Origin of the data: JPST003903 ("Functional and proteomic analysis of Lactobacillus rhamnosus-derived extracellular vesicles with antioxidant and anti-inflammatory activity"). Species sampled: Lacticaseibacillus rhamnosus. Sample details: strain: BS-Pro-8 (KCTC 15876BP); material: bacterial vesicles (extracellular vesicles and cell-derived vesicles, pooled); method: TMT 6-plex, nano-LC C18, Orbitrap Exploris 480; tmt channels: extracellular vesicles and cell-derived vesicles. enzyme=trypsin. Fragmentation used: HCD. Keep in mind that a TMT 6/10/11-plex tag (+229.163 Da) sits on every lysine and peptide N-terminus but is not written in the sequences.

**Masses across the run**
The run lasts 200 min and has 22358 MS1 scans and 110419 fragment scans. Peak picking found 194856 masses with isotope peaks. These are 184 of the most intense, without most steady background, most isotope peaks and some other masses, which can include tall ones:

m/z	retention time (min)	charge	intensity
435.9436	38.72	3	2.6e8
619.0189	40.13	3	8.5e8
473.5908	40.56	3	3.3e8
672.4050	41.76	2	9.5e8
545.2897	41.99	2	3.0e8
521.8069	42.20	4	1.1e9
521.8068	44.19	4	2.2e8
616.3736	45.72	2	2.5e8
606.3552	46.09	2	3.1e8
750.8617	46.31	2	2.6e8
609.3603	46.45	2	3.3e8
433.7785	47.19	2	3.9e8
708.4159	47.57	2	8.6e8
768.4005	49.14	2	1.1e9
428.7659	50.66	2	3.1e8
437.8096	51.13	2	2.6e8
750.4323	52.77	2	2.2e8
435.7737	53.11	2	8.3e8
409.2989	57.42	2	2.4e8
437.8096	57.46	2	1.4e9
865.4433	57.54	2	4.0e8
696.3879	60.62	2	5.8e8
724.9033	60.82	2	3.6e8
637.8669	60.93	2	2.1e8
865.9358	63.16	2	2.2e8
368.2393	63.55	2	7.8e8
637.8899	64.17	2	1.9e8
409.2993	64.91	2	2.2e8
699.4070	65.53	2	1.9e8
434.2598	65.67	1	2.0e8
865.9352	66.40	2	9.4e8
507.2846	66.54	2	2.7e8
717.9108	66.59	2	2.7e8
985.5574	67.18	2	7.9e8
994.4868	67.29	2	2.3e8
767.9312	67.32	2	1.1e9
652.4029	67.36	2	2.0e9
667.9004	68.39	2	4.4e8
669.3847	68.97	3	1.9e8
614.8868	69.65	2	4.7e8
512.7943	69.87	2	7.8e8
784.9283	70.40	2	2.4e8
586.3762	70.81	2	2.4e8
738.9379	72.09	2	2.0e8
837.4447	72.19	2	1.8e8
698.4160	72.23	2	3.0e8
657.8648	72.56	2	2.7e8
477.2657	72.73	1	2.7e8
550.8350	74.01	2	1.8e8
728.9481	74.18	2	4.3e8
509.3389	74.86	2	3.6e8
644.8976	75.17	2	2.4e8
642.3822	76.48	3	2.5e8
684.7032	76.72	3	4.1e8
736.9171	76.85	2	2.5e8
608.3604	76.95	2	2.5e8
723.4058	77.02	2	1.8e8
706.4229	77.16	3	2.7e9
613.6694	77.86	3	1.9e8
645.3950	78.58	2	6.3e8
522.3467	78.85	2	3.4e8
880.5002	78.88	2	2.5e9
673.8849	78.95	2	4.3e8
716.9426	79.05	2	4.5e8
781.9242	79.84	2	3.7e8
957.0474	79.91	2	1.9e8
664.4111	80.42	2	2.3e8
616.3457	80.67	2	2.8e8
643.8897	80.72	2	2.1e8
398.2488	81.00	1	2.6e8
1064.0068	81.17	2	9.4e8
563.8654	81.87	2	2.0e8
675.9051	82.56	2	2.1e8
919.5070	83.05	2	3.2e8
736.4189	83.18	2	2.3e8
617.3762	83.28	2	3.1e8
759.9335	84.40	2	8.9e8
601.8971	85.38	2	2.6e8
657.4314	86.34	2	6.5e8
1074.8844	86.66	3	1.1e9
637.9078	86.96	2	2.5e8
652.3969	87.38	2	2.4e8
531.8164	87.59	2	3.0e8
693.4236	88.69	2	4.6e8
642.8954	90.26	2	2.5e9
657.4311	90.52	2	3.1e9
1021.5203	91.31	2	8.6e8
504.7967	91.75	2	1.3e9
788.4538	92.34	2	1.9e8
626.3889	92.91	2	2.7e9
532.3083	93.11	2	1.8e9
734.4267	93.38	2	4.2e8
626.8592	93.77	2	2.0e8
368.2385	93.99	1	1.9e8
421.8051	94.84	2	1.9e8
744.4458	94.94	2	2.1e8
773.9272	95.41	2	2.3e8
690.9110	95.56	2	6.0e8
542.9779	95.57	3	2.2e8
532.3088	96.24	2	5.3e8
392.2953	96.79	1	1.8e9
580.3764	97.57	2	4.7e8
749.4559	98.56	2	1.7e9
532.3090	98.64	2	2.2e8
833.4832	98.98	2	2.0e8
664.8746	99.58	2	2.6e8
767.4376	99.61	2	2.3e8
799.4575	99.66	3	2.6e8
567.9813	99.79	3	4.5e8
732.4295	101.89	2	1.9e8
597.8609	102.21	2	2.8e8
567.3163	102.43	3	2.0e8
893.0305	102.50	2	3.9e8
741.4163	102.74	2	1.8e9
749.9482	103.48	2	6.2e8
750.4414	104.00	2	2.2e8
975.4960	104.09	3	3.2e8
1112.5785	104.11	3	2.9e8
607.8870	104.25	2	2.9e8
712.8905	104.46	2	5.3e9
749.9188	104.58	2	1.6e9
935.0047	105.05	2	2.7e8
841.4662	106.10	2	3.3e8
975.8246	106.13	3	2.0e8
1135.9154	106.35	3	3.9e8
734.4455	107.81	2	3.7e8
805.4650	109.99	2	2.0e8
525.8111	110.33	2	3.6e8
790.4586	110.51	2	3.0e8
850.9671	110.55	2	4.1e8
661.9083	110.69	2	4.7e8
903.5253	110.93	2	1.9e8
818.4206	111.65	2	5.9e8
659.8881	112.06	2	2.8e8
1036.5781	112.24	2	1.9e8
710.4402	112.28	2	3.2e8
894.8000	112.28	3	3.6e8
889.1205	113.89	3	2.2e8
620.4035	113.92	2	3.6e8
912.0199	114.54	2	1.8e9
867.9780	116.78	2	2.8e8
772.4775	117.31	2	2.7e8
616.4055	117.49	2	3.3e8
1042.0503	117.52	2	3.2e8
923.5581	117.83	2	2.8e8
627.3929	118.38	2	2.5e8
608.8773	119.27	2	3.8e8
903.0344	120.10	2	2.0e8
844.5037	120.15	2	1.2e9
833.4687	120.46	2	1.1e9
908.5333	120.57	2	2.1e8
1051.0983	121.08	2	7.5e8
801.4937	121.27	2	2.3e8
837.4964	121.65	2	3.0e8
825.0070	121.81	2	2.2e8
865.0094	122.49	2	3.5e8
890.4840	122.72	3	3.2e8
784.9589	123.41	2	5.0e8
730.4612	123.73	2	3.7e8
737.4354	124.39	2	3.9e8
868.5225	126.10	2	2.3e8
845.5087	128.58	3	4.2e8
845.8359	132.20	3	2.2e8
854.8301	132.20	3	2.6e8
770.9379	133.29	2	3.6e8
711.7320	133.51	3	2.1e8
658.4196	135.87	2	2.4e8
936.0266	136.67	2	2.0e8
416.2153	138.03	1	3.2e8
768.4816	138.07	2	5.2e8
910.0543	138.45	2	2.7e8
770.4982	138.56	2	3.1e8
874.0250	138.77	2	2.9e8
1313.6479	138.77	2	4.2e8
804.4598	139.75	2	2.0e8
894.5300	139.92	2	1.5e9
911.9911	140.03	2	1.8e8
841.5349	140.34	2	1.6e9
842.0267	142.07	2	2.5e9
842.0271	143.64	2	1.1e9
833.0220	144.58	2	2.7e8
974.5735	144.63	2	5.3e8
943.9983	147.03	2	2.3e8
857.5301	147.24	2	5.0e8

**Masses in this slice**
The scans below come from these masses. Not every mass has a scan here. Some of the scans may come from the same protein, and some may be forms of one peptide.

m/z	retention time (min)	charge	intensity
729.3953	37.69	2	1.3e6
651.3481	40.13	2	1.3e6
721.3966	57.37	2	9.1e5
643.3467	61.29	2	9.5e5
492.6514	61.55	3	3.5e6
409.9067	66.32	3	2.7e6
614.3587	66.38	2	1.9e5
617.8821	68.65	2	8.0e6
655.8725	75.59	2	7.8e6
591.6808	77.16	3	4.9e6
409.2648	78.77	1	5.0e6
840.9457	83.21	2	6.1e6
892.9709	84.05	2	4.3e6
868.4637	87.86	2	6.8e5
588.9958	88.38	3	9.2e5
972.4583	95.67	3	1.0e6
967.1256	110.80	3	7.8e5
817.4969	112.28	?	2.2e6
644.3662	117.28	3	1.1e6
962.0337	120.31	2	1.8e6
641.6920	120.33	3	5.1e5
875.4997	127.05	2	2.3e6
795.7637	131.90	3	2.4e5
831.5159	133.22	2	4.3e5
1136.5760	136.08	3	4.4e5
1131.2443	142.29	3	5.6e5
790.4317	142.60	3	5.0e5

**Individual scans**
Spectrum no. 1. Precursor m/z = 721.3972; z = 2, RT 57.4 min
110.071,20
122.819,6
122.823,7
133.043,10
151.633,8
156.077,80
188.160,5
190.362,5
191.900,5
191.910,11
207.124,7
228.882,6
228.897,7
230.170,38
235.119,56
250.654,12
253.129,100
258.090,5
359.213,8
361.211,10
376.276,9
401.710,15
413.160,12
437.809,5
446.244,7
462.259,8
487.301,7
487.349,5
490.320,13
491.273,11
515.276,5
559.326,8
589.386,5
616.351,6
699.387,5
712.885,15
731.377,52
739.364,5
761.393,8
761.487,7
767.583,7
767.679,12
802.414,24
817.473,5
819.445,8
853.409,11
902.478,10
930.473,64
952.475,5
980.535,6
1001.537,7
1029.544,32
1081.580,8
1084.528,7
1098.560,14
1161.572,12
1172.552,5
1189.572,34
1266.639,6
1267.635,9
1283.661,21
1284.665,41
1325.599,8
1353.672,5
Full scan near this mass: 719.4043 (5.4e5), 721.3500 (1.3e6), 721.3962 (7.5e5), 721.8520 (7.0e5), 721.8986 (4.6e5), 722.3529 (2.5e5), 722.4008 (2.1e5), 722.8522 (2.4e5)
Annotated peaks: 376.276 = y1 +K, 490.320 = y2 +N, 589.386 = y3 +V, 817.473 = y5 +NN, 980.535 = y6 +Y, 1081.580 = y7 +T, 361.211 = b1 +M, 462.259 = b2 +T, 739.364 = b4 +YN, 853.409 = b5 +N, 952.475 = b6 +V, 712.885 = precursor-NH3 2+, 230.170 = whole tag
ID: MTYNNVNK, probability 90%
Protein: Ribonuclease R (rnr, A0A7Y7QEJ4)

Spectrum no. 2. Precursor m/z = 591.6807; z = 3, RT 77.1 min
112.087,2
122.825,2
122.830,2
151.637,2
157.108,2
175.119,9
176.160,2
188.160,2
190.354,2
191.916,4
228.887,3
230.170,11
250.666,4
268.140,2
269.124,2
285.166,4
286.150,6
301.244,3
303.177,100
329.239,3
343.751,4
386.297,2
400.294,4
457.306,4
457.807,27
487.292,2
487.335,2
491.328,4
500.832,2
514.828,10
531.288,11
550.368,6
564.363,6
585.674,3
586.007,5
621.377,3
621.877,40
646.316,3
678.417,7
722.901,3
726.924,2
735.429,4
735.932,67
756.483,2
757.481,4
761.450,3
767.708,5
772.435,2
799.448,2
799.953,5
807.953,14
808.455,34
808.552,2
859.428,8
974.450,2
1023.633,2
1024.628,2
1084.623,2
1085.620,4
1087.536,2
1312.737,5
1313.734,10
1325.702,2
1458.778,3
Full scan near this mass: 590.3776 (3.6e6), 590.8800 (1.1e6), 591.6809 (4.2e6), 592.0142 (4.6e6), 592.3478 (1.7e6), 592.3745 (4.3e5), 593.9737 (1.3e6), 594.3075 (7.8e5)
Annotated peaks: 175.119 = y1 +R, 303.177 = y2 +Q, 531.288 = y4 +ID, 646.316 = y5 +D, 859.428 = y7 +NV, 974.450 = y8 +D, 1087.536 = y9 +L, 722.901 = y10 2+ +K, 329.239 = b1 +V, 343.751 = b2 2+ +K, 400.294 = b3 2+ +L, 457.807 = b4 2+ +D, 514.828 = b5 2+ +N, 564.363 = b6 2+ +V, 621.877 = b7 2+ +D, 678.417 = b8 2+ +I, 735.932 = b9 2+ +D, 157.108 = y1-H2O, 285.166 = y2-H2O, 286.150 = y2-NH3, 726.924 = b9-H2O 2+, 301.244 = a1, 585.674 = precursor-H2O 3+, 586.007 = precursor-NH3 3+, 112.087 = imm R-NH3, 230.170 = whole tag
ID: VKLDNVDIDQR, probability 99%
Protein: Ribonuclease R (rnr, A0A7Y7QEJ4)

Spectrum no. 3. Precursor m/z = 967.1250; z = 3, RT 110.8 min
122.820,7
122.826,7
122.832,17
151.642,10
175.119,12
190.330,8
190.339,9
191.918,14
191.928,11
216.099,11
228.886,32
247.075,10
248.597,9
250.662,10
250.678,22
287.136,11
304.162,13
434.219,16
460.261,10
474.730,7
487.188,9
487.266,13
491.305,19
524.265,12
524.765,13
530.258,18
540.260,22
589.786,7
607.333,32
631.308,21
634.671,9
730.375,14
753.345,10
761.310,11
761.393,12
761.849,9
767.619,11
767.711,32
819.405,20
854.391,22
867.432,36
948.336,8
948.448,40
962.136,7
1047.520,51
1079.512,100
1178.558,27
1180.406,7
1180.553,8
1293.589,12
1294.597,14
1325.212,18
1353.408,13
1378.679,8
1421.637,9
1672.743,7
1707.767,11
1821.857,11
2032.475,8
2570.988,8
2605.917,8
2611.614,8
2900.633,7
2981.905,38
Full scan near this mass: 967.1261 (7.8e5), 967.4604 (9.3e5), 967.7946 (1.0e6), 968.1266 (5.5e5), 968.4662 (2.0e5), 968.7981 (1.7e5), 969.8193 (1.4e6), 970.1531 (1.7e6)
Annotated peaks: 175.119 = y1 +R, 304.162 = y2 +E, 530.258 = y4 +PE, 631.308 = y5 +T, 730.375 = y6 +V, 867.432 = y7 +H, 434.219 = y7 2+, 1079.512 = y9 +PD, 540.260 = y9 2+, 460.261 = b2 +TE, 607.333 = b3 +F, 819.405 = b5 +PD, 948.448 = b6 +E, 1047.520 = b7 +V, 1178.558 = b8 +M, 1293.589 = b9 +D, 1421.637 = b10 +Q, 1707.767 = b13 +TNA, 287.136 = y2-NH3, 216.099 = int. TN, 247.075 = int. MD, 1294.597 = b9 13C
ID: TEFPDEVMDQTNAIPDHVTPEER, probability 99%
Protein: Ribonuclease R (rnr, A0A7Y7QEJ4)

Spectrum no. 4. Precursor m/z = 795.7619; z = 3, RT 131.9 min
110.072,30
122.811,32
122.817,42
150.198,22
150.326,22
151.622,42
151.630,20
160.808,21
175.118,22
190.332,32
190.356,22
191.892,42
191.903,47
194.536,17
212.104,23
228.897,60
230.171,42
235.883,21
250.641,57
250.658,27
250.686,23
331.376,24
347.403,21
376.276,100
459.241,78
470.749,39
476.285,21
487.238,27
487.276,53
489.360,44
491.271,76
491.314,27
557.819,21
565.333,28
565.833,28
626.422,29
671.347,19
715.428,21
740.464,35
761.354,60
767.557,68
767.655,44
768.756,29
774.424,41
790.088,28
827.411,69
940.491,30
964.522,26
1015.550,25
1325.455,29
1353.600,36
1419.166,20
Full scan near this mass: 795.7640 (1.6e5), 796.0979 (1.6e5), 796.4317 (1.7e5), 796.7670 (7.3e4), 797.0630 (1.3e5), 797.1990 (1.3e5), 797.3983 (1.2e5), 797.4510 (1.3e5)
Annotated peaks: 376.276 = y1 +K, 489.360 = y2 +I, 626.422 = y3 +H, 740.464 = y4 +N, 1015.550 = y6 +M[+15.9949]Q, 557.819 = y7 2+ +V, 459.241 = b2 +ND, 827.411 = b6, 940.491 = b7 +I, 774.424 = precursor-CH4SO 3+, 790.088 = precursor-NH3 3+, 110.072 = imm H, 230.171 = whole tag
ID: NDPGVDIMSLVM[+15.9949]QNHIK, probability 98%
Protein: Ribonuclease R (rnr, A0A7Y7QEJ4)

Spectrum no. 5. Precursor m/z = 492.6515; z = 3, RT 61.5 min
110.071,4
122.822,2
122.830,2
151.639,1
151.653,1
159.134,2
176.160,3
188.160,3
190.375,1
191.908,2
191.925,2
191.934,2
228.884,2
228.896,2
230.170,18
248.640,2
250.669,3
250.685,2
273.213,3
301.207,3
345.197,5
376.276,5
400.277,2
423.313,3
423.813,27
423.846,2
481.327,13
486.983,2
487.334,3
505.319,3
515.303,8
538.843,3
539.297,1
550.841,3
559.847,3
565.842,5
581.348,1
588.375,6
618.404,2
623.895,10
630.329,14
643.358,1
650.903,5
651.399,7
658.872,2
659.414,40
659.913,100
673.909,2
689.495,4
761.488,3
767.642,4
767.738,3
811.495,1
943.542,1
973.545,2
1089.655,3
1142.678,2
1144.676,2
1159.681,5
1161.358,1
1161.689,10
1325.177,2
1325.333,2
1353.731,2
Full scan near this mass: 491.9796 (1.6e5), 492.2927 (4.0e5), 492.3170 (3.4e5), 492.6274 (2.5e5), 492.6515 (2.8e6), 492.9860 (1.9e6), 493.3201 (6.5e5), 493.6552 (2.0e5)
Annotated peaks: 376.276 = y1 +K, 423.813 = y3 2+ +LK, 481.327 = y4 2+ +D, 538.843 = y5 2+ +D, 588.375 = y6 2+ +V, 301.207 = b1 +A, 400.277 = b2 +V, 515.303 = b3 +D, 630.329 = b4 +D, 550.841 = b6 2+ +LK, 273.213 = a1, 230.170 = whole tag
ID: AVDDLKK, probability 99%
Protein: Ribonuclease R (rnr, A0A7Y7QEJ4)

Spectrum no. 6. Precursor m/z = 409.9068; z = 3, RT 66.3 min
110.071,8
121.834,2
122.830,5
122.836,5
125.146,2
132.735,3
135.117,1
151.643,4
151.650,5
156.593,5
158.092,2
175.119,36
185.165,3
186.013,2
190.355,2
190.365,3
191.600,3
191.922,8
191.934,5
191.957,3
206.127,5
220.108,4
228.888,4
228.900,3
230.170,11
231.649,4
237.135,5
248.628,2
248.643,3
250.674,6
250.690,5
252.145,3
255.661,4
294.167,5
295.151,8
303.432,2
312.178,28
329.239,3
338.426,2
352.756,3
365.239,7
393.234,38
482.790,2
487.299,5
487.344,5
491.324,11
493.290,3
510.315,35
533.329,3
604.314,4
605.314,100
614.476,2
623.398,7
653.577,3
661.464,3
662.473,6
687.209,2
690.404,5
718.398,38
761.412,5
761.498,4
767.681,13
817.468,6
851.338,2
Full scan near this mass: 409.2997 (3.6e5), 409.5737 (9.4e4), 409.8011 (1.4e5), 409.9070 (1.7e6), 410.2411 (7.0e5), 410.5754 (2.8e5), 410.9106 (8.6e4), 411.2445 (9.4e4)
Annotated peaks: 175.119 = y1 +R, 312.178 = y2 +H, 156.593 = y2 2+, 206.127 = y3 2+ +V, 510.315 = y4 +V, 255.661 = y4 2+, 623.398 = y5 +L, 393.234 = b1 +Y, 605.314 = b3 +PD, 718.398 = b4 +L, 817.468 = b5 +V, 158.092 = y1-NH3, 294.167 = y2-H2O, 295.151 = y2-NH3, 493.290 = y4-NH3, 365.239 = a1, 690.404 = a4, 237.135 = int. VH, 110.071 = imm H, 230.170 = whole tag
ID: YPDLVVHR, probability 99%
Protein: Ribonuclease R (rnr, A0A7Y7QEJ4)

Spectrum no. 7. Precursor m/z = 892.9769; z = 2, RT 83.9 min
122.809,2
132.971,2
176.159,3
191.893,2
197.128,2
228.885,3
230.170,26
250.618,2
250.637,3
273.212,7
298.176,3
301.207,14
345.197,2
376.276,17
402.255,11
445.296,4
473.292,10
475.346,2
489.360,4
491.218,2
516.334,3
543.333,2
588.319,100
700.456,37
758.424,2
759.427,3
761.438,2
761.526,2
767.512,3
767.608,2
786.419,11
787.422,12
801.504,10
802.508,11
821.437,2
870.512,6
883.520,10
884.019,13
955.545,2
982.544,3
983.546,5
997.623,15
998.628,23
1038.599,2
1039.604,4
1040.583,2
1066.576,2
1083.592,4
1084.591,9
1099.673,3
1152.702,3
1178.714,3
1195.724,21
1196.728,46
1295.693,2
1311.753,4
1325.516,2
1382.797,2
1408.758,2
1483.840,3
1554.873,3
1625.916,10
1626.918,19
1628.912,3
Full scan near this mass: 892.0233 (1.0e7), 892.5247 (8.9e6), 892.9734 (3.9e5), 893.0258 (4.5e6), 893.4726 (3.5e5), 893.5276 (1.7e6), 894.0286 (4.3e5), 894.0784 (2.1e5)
Annotated peaks: -
ID: no reliable match

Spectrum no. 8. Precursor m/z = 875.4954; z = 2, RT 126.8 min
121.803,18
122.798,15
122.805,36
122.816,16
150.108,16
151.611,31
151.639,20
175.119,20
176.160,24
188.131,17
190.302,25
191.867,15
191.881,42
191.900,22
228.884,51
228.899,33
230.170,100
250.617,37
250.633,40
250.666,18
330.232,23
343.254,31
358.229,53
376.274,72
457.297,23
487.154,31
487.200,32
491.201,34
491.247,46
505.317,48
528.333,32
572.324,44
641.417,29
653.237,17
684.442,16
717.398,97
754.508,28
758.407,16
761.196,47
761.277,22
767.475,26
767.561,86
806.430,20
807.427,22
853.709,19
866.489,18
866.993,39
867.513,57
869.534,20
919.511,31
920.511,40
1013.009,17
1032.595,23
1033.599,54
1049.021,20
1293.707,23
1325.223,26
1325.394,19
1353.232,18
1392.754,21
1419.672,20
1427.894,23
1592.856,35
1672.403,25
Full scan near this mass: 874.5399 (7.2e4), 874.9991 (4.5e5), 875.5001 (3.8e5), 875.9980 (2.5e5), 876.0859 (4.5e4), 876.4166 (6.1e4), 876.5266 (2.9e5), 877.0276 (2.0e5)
Annotated peaks: 376.274 = y1 +K, 505.317 = y2 +E, 717.398 = y4 +PD, 358.229 = b1 +Q, 457.297 = b2 +V, 572.324 = b3 +D, 806.430 = b5 +FS, 919.511 = b6 +L, 1032.595 = b7 +I, 330.232 = a1, 866.489 = precursor-NH3 2+, 230.170 = whole tag, 807.427 = b5 13C, 866.993 = precursor-NH3 2+ 13C, 920.511 = b6 13C, 1033.599 = b7 13C
ID: QVDFSLIPDEK as its M+1 isotope, probability 99%
Protein: Ribonuclease R (rnr, A0A7Y7QEJ4)

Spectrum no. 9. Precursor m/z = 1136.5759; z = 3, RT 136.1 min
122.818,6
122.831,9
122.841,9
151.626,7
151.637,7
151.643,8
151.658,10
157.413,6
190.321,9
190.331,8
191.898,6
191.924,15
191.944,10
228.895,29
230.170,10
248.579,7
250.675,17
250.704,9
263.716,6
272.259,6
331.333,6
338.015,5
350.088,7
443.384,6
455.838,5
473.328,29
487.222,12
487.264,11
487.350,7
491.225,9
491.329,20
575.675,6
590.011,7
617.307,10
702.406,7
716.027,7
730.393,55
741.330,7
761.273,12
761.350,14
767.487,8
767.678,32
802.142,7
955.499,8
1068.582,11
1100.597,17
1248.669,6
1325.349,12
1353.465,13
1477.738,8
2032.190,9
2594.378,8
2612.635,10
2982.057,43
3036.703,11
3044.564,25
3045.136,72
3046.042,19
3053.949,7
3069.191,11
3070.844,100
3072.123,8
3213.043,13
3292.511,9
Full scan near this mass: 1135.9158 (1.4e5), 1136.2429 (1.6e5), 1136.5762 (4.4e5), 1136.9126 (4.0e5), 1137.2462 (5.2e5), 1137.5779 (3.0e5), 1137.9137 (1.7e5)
Annotated peaks: 473.328 = y2 +PK, 1100.597 = y7, 1477.738 = y10 +TEF, 617.307 = b4, 730.393 = b5 +I, 955.499 = b7 +PQ, 1068.582 = b8 +L, 230.170 = whole tag
ID: DTGNIPQLGDM[+15.9949]TVTEITEFPTEYHPK, probability 90%
Protein: Ribonuclease R (rnr, A0A7Y7QEJ4)

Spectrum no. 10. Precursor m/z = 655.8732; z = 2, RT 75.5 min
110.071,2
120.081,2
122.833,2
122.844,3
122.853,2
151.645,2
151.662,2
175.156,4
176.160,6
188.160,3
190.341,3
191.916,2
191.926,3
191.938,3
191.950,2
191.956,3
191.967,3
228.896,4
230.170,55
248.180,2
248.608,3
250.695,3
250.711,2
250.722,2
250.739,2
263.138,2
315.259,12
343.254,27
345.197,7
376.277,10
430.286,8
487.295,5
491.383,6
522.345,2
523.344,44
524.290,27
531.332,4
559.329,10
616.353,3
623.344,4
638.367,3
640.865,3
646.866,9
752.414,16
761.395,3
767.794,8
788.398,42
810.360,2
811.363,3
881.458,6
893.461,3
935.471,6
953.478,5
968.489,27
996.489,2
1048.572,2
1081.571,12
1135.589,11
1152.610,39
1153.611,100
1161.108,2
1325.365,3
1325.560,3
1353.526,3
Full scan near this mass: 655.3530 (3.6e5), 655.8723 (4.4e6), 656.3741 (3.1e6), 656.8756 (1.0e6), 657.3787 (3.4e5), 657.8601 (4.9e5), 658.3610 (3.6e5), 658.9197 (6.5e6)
Annotated peaks: 376.277 = y1 +K, 523.344 = y2 +F, 638.367 = y3 +D, 752.414 = y5 +GG, 881.458 = y6 +E, 968.489 = y7 +S, 343.254 = b1 +L, 430.286 = b2 +S, 559.329 = b3 +E, 616.353 = b4 +G, 788.398 = b6 +GD, 935.471 = b7 +F, 315.259 = a1, 531.332 = a3, 646.866 = precursor-H2O 2+, 120.081 = imm F, 230.170 = whole tag
ID: LSEGGDFK, probability 99%
Protein: Ribonuclease R (rnr, A0A7Y7QEJ4)

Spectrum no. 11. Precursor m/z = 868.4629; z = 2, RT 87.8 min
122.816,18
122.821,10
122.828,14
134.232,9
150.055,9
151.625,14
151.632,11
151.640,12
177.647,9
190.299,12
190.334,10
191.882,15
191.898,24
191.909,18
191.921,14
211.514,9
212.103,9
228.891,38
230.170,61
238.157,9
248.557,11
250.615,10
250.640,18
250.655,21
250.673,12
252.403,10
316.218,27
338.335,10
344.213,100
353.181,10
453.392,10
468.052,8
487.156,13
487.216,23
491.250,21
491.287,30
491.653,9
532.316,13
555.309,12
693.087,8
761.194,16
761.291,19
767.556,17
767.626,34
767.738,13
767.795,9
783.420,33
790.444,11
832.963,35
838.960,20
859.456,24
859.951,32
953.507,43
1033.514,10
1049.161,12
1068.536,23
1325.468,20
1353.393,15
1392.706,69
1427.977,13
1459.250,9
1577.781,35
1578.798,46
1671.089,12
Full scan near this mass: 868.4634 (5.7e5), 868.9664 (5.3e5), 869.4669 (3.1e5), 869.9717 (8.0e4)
Annotated peaks: 790.444 = y7, 953.507 = y8 +Y, 1068.536 = y9 +D, 1392.706 = y12 +PNI, 344.213 = b1 +N, 555.309 = b3 +PN, 783.420 = b5 +ID, 1033.514 = b7 +YS, 316.218 = a1, 859.456 = precursor-H2O 2+, 859.951 = precursor-NH3 2+, 230.170 = whole tag
ID: NPNIDYSVQTLSR, probability 99%
Protein: Ribonuclease R (rnr, A0A7Y7QEJ4)

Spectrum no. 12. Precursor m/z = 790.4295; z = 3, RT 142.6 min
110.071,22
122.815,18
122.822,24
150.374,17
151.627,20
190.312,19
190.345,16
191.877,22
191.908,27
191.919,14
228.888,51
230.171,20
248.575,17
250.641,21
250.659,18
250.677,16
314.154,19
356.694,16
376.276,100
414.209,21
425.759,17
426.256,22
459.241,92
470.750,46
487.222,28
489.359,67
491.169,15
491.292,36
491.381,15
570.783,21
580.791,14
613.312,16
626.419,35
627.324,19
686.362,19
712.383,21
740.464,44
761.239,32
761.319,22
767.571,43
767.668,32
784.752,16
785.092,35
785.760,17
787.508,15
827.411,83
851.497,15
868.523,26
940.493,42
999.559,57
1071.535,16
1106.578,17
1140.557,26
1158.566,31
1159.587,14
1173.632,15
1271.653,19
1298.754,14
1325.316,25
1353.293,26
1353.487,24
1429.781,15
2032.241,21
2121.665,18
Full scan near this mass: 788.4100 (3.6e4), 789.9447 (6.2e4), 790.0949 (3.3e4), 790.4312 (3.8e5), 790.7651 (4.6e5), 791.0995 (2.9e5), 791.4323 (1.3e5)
Compared with scan 4, the neutral mass is about 16.00 Da lighter. The peaks in common include that scan's b2, b6, b7, y1, y2, y3 and y4. Moved by the same mass: scan 4's y6 to 999.559.
Annotated peaks: 376.276 = y1 +K, 489.359 = y2 +I, 626.419 = y3 +H, 740.464 = y4 +N, 868.523 = y5 +Q, 999.559 = y6 +M, 1298.754 = y9 +SLV, 1429.781 = y10 +M, 459.241 = b2 +ND, 613.312 = b4 +PG, 712.383 = b5 +V, 827.411 = b6 +D, 940.493 = b7 +I, 1071.535 = b8 +M, 1158.566 = b9 +S, 1271.653 = b10 +L, 851.497 = y5-NH3, 1140.557 = b9-H2O, 784.752 = precursor-NH3 3+, 110.071 = imm H, 230.171 = whole tag, 785.092 = precursor-NH3 3+ 13C
ID: NDPGVDIMSLVMQNHIK, probability 99%
Protein: Ribonuclease R (rnr, A0A7Y7QEJ4)

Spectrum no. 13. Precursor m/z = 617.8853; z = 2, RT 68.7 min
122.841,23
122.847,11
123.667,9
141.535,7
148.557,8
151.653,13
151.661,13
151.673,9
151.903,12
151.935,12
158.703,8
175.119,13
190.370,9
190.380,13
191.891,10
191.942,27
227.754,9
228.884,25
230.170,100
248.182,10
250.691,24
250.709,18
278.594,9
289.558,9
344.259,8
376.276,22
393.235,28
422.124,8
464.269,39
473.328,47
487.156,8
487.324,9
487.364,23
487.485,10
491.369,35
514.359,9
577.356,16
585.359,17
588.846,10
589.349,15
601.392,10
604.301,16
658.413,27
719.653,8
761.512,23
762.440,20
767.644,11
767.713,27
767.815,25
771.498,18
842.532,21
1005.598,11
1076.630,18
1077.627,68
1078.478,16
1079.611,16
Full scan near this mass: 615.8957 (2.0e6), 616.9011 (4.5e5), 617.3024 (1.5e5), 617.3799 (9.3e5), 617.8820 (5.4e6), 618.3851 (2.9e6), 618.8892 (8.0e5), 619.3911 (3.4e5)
Annotated peaks: 376.276 = y1 +K, 473.328 = y2 +P, 601.392 = y4 +GA, 658.413 = y5 +G, 771.498 = y6 +L, 842.532 = y7 +A, 393.235 = b1 +Y, 464.269 = b2 +A, 577.356 = b3 +L, 762.440 = b6 +GGA, 230.170 = whole tag
ID: YALGGAPK, probability 99%
Protein: Ribonuclease R (rnr, A0A7Y7QEJ4)

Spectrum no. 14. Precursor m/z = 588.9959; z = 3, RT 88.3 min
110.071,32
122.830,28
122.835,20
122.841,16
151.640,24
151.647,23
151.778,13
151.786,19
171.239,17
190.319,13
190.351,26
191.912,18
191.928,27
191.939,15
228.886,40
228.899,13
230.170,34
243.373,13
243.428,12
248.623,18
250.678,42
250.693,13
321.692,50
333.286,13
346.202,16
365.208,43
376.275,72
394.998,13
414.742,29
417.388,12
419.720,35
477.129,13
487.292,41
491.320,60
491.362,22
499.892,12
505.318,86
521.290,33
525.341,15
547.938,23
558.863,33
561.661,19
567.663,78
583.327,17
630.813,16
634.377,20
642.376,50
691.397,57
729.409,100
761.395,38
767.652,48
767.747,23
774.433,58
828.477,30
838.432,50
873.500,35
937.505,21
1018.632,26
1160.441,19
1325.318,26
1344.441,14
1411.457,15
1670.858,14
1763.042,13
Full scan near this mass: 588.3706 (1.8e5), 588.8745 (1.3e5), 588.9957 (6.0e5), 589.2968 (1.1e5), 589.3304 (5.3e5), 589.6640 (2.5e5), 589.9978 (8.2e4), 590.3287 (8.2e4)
Annotated peaks: 376.275 = y1 +K, 505.318 = y2 +E, 642.376 = y3 +H, 321.692 = y3 2+, 729.409 = y4 +S, 365.208 = y4 2+, 828.477 = y5 +V, 414.742 = y5 2+, 521.290 = b3 +SGF, 634.377 = b4 +I, 691.397 = b5 +G, 838.432 = b6 +M[+15.9949], 937.505 = b7 +V, 774.433 = b6-CH4SO, 873.500 = b7-CH4SO, 567.663 = precursor-CH4SO 3+, 110.071 = imm H, 230.170 = whole tag
ID: SGFIGM[+15.9949]VVSHEK, probability 99%
Protein: Ribonuclease R (rnr, A0A7Y7QEJ4)

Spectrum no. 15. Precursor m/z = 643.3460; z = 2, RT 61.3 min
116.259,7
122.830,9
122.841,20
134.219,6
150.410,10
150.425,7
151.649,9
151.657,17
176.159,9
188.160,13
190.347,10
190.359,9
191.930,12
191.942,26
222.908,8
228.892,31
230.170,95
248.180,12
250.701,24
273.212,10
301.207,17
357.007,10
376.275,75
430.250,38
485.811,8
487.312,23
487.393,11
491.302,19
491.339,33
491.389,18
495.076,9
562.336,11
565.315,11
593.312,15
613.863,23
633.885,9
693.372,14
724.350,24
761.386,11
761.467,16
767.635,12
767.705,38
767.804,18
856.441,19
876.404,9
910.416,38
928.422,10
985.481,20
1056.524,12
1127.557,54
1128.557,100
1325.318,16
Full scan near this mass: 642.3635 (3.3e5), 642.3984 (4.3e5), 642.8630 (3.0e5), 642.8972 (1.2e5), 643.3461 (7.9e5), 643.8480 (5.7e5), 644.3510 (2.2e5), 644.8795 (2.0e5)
Annotated peaks: 376.275 = y1 +K, 491.302 = y2 +D, 562.336 = y3 +A, 693.372 = y4 +M, 856.441 = y5 +Y, 985.481 = y6 +E, 301.207 = b1 +A, 430.250 = b2 +E, 593.312 = b3 +Y, 724.350 = b4 +M, 910.416 = b6 +AD, 273.212 = a1, 565.315 = a3, 230.170 = whole tag
ID: AEYMADK, probability 99%
Protein: Ribonuclease R (rnr, A0A7Y7QEJ4)

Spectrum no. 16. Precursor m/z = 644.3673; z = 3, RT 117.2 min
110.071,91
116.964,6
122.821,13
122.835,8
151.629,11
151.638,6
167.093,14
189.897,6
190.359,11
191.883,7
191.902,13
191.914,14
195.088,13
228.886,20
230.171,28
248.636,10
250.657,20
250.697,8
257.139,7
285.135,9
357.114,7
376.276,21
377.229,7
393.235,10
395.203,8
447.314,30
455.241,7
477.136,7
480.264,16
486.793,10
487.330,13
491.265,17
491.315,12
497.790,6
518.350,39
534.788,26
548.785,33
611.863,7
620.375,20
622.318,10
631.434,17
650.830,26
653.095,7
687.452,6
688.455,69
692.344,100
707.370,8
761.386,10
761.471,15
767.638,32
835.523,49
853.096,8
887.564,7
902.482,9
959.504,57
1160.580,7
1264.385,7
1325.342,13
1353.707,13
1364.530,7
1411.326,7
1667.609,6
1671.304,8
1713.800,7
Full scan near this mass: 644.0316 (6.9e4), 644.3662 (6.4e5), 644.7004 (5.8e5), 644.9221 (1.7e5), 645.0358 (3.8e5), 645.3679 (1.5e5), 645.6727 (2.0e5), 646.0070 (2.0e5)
Annotated peaks: 376.276 = y1 +K, 447.314 = y2 +A, 518.350 = y3 +A, 631.434 = y4 +L, 688.455 = y5 +G, 835.523 = y6 +F, 486.793 = y7 2+ +H, 620.375 = y10 2+ +PLG, 393.235 = b1 +Y, 480.264 = b2 +S, 692.344 = b4 +PD, 902.482 = b6 +PL, 959.504 = b7 +G, 548.785 = b8 2+ +H, 622.318 = b9 2+ +F, 650.830 = b10 2+ +G, 707.370 = b11 2+ +L, 611.863 = y10-NH3 2+, 167.093 = int. GH-CO, 195.088 = int. GH, 257.139 = int. HF-CO, 285.135 = int. HF, 455.241 = int. LGHF, 110.071 = imm H, 230.171 = whole tag
ID: YSPDPLGHFGLAAK, probability 99%
Protein: Ribonuclease R (rnr, A0A7Y7QEJ4)

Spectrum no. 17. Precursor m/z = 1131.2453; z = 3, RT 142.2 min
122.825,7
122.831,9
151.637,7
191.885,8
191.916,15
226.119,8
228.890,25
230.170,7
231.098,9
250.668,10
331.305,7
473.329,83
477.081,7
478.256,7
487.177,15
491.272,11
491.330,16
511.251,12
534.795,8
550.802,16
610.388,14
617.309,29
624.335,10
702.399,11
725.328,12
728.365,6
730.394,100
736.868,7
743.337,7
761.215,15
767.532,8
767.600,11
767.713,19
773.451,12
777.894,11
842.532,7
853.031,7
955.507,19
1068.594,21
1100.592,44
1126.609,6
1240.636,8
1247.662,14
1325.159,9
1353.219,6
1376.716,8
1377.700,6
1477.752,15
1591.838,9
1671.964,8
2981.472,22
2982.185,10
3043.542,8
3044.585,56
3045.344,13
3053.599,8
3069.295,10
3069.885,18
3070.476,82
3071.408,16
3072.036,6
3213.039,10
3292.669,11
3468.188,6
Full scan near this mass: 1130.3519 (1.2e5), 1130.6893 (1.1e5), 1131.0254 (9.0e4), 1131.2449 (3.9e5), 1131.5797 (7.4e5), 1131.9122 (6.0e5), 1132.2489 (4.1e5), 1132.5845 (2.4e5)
Relative to scan 9, the neutral mass is about 15.99 Da lighter. Recurring here: that scan's b4, b5, b7, b8, y2, y7 and y10.
Annotated peaks: 473.329 = y2 +PK, 610.388 = y3 +H, 773.451 = y4 +Y, 1100.592 = y7 +PTE, 550.802 = y7 2+, 1247.662 = y8 +F, 624.335 = y8 2+, 1376.716 = y9 +E, 1477.752 = y10 +T, 617.309 = b4, 730.394 = b5 +I, 955.507 = b7 +PQ, 1068.594 = b8 +L, 1240.636 = b10 +GD, 702.399 = a5, 511.251 = int. PQLGD, 725.328 = int. PTEYHP, 230.170 = whole tag
ID: DTGNIPQLGDMTVTEITEFPTEYHPK, probability 90%
Protein: Ribonuclease R (rnr, A0A7Y7QEJ4)

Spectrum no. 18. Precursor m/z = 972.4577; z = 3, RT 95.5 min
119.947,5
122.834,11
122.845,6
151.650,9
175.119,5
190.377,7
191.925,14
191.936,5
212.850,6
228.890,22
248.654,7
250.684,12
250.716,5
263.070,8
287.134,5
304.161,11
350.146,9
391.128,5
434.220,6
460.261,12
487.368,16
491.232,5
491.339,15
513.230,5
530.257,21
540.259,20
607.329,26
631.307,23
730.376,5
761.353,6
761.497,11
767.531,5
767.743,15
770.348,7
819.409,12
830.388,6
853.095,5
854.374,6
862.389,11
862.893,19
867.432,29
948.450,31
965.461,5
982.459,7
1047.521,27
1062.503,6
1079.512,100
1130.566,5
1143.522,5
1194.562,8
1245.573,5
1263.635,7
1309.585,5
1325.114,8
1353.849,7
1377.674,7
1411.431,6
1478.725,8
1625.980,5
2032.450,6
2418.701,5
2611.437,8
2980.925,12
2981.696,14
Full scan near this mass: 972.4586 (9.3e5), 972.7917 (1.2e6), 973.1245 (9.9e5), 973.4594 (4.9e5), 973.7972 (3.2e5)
Against scan 3, this peptide measures about 16.00 Da heavier. The peaks in common include that scan's y2, y4, y5, y6, y7, y7 2+, y9 and y9 2+. Shifted by that mass: that scan's b8 to 1194.562, b9 to 1309.585.
Annotated peaks: 175.119 = y1 +R, 304.161 = y2 +E, 530.257 = y4 +PE, 631.307 = y5 +T, 730.376 = y6 +V, 867.432 = y7 +H, 434.220 = y7 2+, 982.459 = y8 +D, 1079.512 = y9 +P, 540.259 = y9 2+, 1263.635 = y11 +AI, 1377.674 = y12 +N, 1478.725 = y13 +T, 770.348 = y20 3+, 862.389 = y22 3+ +EF, 460.261 = b2 +TE, 607.329 = b3 +F, 819.409 = b5 +PD, 948.450 = b6 +E, 1047.521 = b7 +V, 1194.562 = b8 +M[+15.9949], 1309.585 = b9 +D, 287.134 = y2-NH3, 513.230 = y4-NH3, 263.070 = int. M[+15.9949]D, 350.146 = int. PDH, 391.128 = int. M[+15.9949]DQ
ID: TEFPDEVM[+15.9949]DQTNAIPDHVTPEER, probability 99%
Protein: Ribonuclease R (rnr, A0A7Y7QEJ4)

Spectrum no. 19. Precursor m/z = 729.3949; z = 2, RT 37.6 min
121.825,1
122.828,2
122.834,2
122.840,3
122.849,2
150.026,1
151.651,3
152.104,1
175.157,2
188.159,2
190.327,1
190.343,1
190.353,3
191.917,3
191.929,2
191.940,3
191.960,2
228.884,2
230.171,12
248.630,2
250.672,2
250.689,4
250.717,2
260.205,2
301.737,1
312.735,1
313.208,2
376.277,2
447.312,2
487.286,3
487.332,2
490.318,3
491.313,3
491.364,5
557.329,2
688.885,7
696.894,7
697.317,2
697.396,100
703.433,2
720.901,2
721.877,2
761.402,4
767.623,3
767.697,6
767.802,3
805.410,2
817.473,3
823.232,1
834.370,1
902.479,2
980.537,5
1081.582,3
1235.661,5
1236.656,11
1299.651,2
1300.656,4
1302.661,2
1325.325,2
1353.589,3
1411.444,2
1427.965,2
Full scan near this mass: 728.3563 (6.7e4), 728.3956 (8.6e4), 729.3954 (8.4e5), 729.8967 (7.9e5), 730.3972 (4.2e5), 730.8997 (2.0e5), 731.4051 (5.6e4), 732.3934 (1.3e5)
Relative to scan 1, this peptide measures about 16.00 Da heavier. The peaks in common include that scan's y1, y2, y5, y6 and y7.
Annotated peaks: 376.277 = y1 +K, 490.318 = y2 +N, 703.433 = y4 +NV, 817.473 = y5 +N, 980.537 = y6 +Y, 1081.582 = y7 +T, 805.410 = b5-CH4SO, 697.396 = precursor-CH4SO 2+, 230.171 = whole tag
ID: M[+15.9949]TYNNVNK, probability 90%
Protein: Ribonuclease R (rnr, A0A7Y7QEJ4)

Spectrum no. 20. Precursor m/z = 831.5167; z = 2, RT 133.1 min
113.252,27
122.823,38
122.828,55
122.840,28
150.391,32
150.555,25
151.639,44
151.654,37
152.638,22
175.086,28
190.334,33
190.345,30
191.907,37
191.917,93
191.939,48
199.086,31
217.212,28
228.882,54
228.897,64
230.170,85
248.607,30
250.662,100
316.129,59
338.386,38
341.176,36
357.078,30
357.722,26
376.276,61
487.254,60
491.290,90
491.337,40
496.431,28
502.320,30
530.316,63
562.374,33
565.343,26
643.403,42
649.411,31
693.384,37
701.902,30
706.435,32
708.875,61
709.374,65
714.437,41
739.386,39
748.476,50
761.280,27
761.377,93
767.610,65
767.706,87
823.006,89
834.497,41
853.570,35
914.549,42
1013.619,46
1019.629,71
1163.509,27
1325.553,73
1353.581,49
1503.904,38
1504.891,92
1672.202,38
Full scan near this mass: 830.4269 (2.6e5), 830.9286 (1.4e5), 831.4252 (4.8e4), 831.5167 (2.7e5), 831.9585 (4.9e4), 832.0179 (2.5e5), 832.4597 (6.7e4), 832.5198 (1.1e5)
Annotated peaks: 376.276 = y1 +K, 562.374 = y3 +SV, 649.411 = y4 +S, 748.476 = y5 +V, 1019.629 = y8 +ATV, 530.316 = b3 +SNV, 643.403 = b4 +I, 714.437 = b5 +A, 914.549 = b7 +TV, 1013.619 = b8 +V, 502.320 = a3, 823.006 = precursor-NH3 2+, 230.170 = whole tag
ID: SNVIATVVSSVK, probability 99%
Protein: LacI family transcriptional regulator (E6L36_13090, A0A508YV80)

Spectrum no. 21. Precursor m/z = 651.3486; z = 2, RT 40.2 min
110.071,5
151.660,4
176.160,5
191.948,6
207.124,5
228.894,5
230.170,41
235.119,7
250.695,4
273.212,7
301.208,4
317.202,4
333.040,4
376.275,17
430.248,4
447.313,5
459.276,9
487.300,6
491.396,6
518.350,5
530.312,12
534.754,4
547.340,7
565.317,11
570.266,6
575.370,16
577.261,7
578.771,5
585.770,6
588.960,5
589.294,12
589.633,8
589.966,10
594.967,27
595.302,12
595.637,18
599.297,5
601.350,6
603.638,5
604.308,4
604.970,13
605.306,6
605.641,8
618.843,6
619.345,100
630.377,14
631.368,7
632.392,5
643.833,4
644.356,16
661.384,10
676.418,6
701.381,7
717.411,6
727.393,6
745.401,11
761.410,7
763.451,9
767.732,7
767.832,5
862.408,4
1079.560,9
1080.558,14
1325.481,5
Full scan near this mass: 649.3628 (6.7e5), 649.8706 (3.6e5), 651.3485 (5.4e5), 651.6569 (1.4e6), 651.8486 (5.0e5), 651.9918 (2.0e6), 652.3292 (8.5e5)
Compared with scan 15, the neutral mass is about 16.01 Da heavier. Shared peaks include that scan's b1, b2 and y1.
Annotated peaks: 376.275 = y1 +K, 301.208 = b1 +A, 430.248 = b2 +E, 273.212 = a1, 565.317 = a3, 619.345 = precursor-CH4SO 2+, 230.170 = whole tag
ID: AEYM[+15.9949]ADK, probability 90%
Protein: Ribonuclease R (rnr, A0A7Y7QEJ4)

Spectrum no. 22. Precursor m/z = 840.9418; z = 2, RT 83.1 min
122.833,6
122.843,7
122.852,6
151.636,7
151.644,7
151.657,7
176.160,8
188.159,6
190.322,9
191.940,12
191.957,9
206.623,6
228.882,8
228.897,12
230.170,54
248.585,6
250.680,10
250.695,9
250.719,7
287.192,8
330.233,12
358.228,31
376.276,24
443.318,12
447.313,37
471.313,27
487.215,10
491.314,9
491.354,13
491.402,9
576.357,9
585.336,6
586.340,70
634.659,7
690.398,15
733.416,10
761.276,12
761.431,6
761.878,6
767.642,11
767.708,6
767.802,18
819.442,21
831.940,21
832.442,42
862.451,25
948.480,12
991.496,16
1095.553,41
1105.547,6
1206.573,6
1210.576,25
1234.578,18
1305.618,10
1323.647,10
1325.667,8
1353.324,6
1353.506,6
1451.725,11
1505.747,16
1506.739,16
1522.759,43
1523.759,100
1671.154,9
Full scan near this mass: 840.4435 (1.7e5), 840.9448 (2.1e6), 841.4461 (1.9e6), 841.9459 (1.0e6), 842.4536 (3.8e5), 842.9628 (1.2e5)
Annotated peaks: 376.276 = y1 +K, 447.313 = y2 +A, 576.357 = y3 +E, 690.398 = y4 +N, 819.442 = y5 +E, 948.480 = y6 +E, 1095.553 = y7 +F, 1210.576 = y8 +D, 287.192 = b1 +G, 358.228 = b2 +A, 471.313 = b3 +I, 586.340 = b4 +D, 862.451 = b6 +FE, 991.496 = b7 +E, 1105.547 = b8 +N, 1234.578 = b9 +E, 1305.618 = b10 +A, 330.233 = a2, 443.318 = a3, 831.940 = precursor-H2O 2+, 230.170 = whole tag
ID: GAIDFEENEAK, probability 90%
Protein: Ribonuclease R (rnr, A0A7Y7QEJ4)

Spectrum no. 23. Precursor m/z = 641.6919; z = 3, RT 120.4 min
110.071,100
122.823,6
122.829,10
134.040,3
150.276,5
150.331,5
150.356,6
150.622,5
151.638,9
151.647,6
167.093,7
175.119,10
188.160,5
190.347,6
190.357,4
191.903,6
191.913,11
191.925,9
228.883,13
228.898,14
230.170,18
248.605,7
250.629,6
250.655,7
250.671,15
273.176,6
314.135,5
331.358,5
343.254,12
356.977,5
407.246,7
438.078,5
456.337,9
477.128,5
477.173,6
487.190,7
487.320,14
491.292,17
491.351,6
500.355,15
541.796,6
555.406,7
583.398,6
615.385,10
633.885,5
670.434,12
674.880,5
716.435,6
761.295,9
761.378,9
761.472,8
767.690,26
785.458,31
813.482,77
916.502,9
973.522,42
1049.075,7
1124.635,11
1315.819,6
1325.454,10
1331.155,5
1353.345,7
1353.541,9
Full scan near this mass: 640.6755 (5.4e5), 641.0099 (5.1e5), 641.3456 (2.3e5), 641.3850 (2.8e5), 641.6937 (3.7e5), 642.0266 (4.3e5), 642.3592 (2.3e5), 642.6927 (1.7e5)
Annotated peaks: 175.119 = y1 +R, 500.355 = y4 +IVL, 615.385 = y5 +D, 716.435 = y6 +T, 813.482 = y7 +P, 407.246 = y7 2+, 343.254 = b1 +I, 456.337 = b2 +I, 555.406 = b3 +V, 670.434 = b4 +D, 785.458 = b5 +D, 916.502 = b6 +M, 973.522 = b7 +G, 314.135 = int. PTD, 110.071 = imm H, 230.170 = whole tag
ID: IIVDDMGHPTDIVLR, probability 99%
Protein: Ribonuclease R (rnr, A0A7Y7QEJ4)

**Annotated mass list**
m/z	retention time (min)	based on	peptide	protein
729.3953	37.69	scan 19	M[+15.9949]TYNNVNK	rnr
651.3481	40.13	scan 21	AEYM[+15.9949]ADK	rnr
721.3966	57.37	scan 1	MTYNNVNK	rnr
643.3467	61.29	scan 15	AEYMADK	rnr
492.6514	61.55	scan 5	AVDDLKK	rnr
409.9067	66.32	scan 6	YPDLVVHR	rnr
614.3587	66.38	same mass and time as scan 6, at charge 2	YPDLVVHR	rnr
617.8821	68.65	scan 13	YALGGAPK	rnr
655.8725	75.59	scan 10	LSEGGDFK	rnr
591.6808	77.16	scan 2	VKLDNVDIDQR	rnr
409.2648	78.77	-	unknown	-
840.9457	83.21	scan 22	GAIDFEENEAK	rnr
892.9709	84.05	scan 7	unknown	-
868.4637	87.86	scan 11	NPNIDYSVQTLSR	rnr
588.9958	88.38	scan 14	SGFIGM[+15.9949]VVSHEK	rnr
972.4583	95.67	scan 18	TEFPDEVM[+15.9949]DQTNAIPDHVTPEER	rnr
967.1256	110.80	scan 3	TEFPDEVMDQTNAIPDHVTPEER	rnr
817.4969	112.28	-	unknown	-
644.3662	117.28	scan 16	YSPDPLGHFGLAAK	rnr
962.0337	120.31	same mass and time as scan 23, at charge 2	IIVDDMGHPTDIVLR	rnr
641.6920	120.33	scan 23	IIVDDMGHPTDIVLR	rnr
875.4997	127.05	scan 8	QVDFSLIPDEK as its M+1 isotope	rnr
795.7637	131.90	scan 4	NDPGVDIMSLVM[+15.9949]QNHIK	rnr
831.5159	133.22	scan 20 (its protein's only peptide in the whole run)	SNVIATVVSSVK	LacI family transcriptional regulator (A0A508YV80) (rests on one peptide)
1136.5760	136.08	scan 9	DTGNIPQLGDM[+15.9949]TVTEITEFPTEYHPK	rnr
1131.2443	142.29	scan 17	DTGNIPQLGDMTVTEITEFPTEYHPK	rnr
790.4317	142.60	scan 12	NDPGVDIMSLVMQNHIK	rnr

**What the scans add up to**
- Scans 1, 2, 3, 4, 5, 6, 8, 9, 10, 11, 12, 13, 14, 15, 16, 17, 18, 19, 21, 22 and 23: 16 peptides of Ribonuclease R (rnr, A0A7Y7QEJ4). These scans cover residues 18-30, 34-41, 64-71, 158-169, 180-205, 219-258, 382-389, 427-452, 552-565, 577-584, 626-639 and 704-725 of its 789 residues.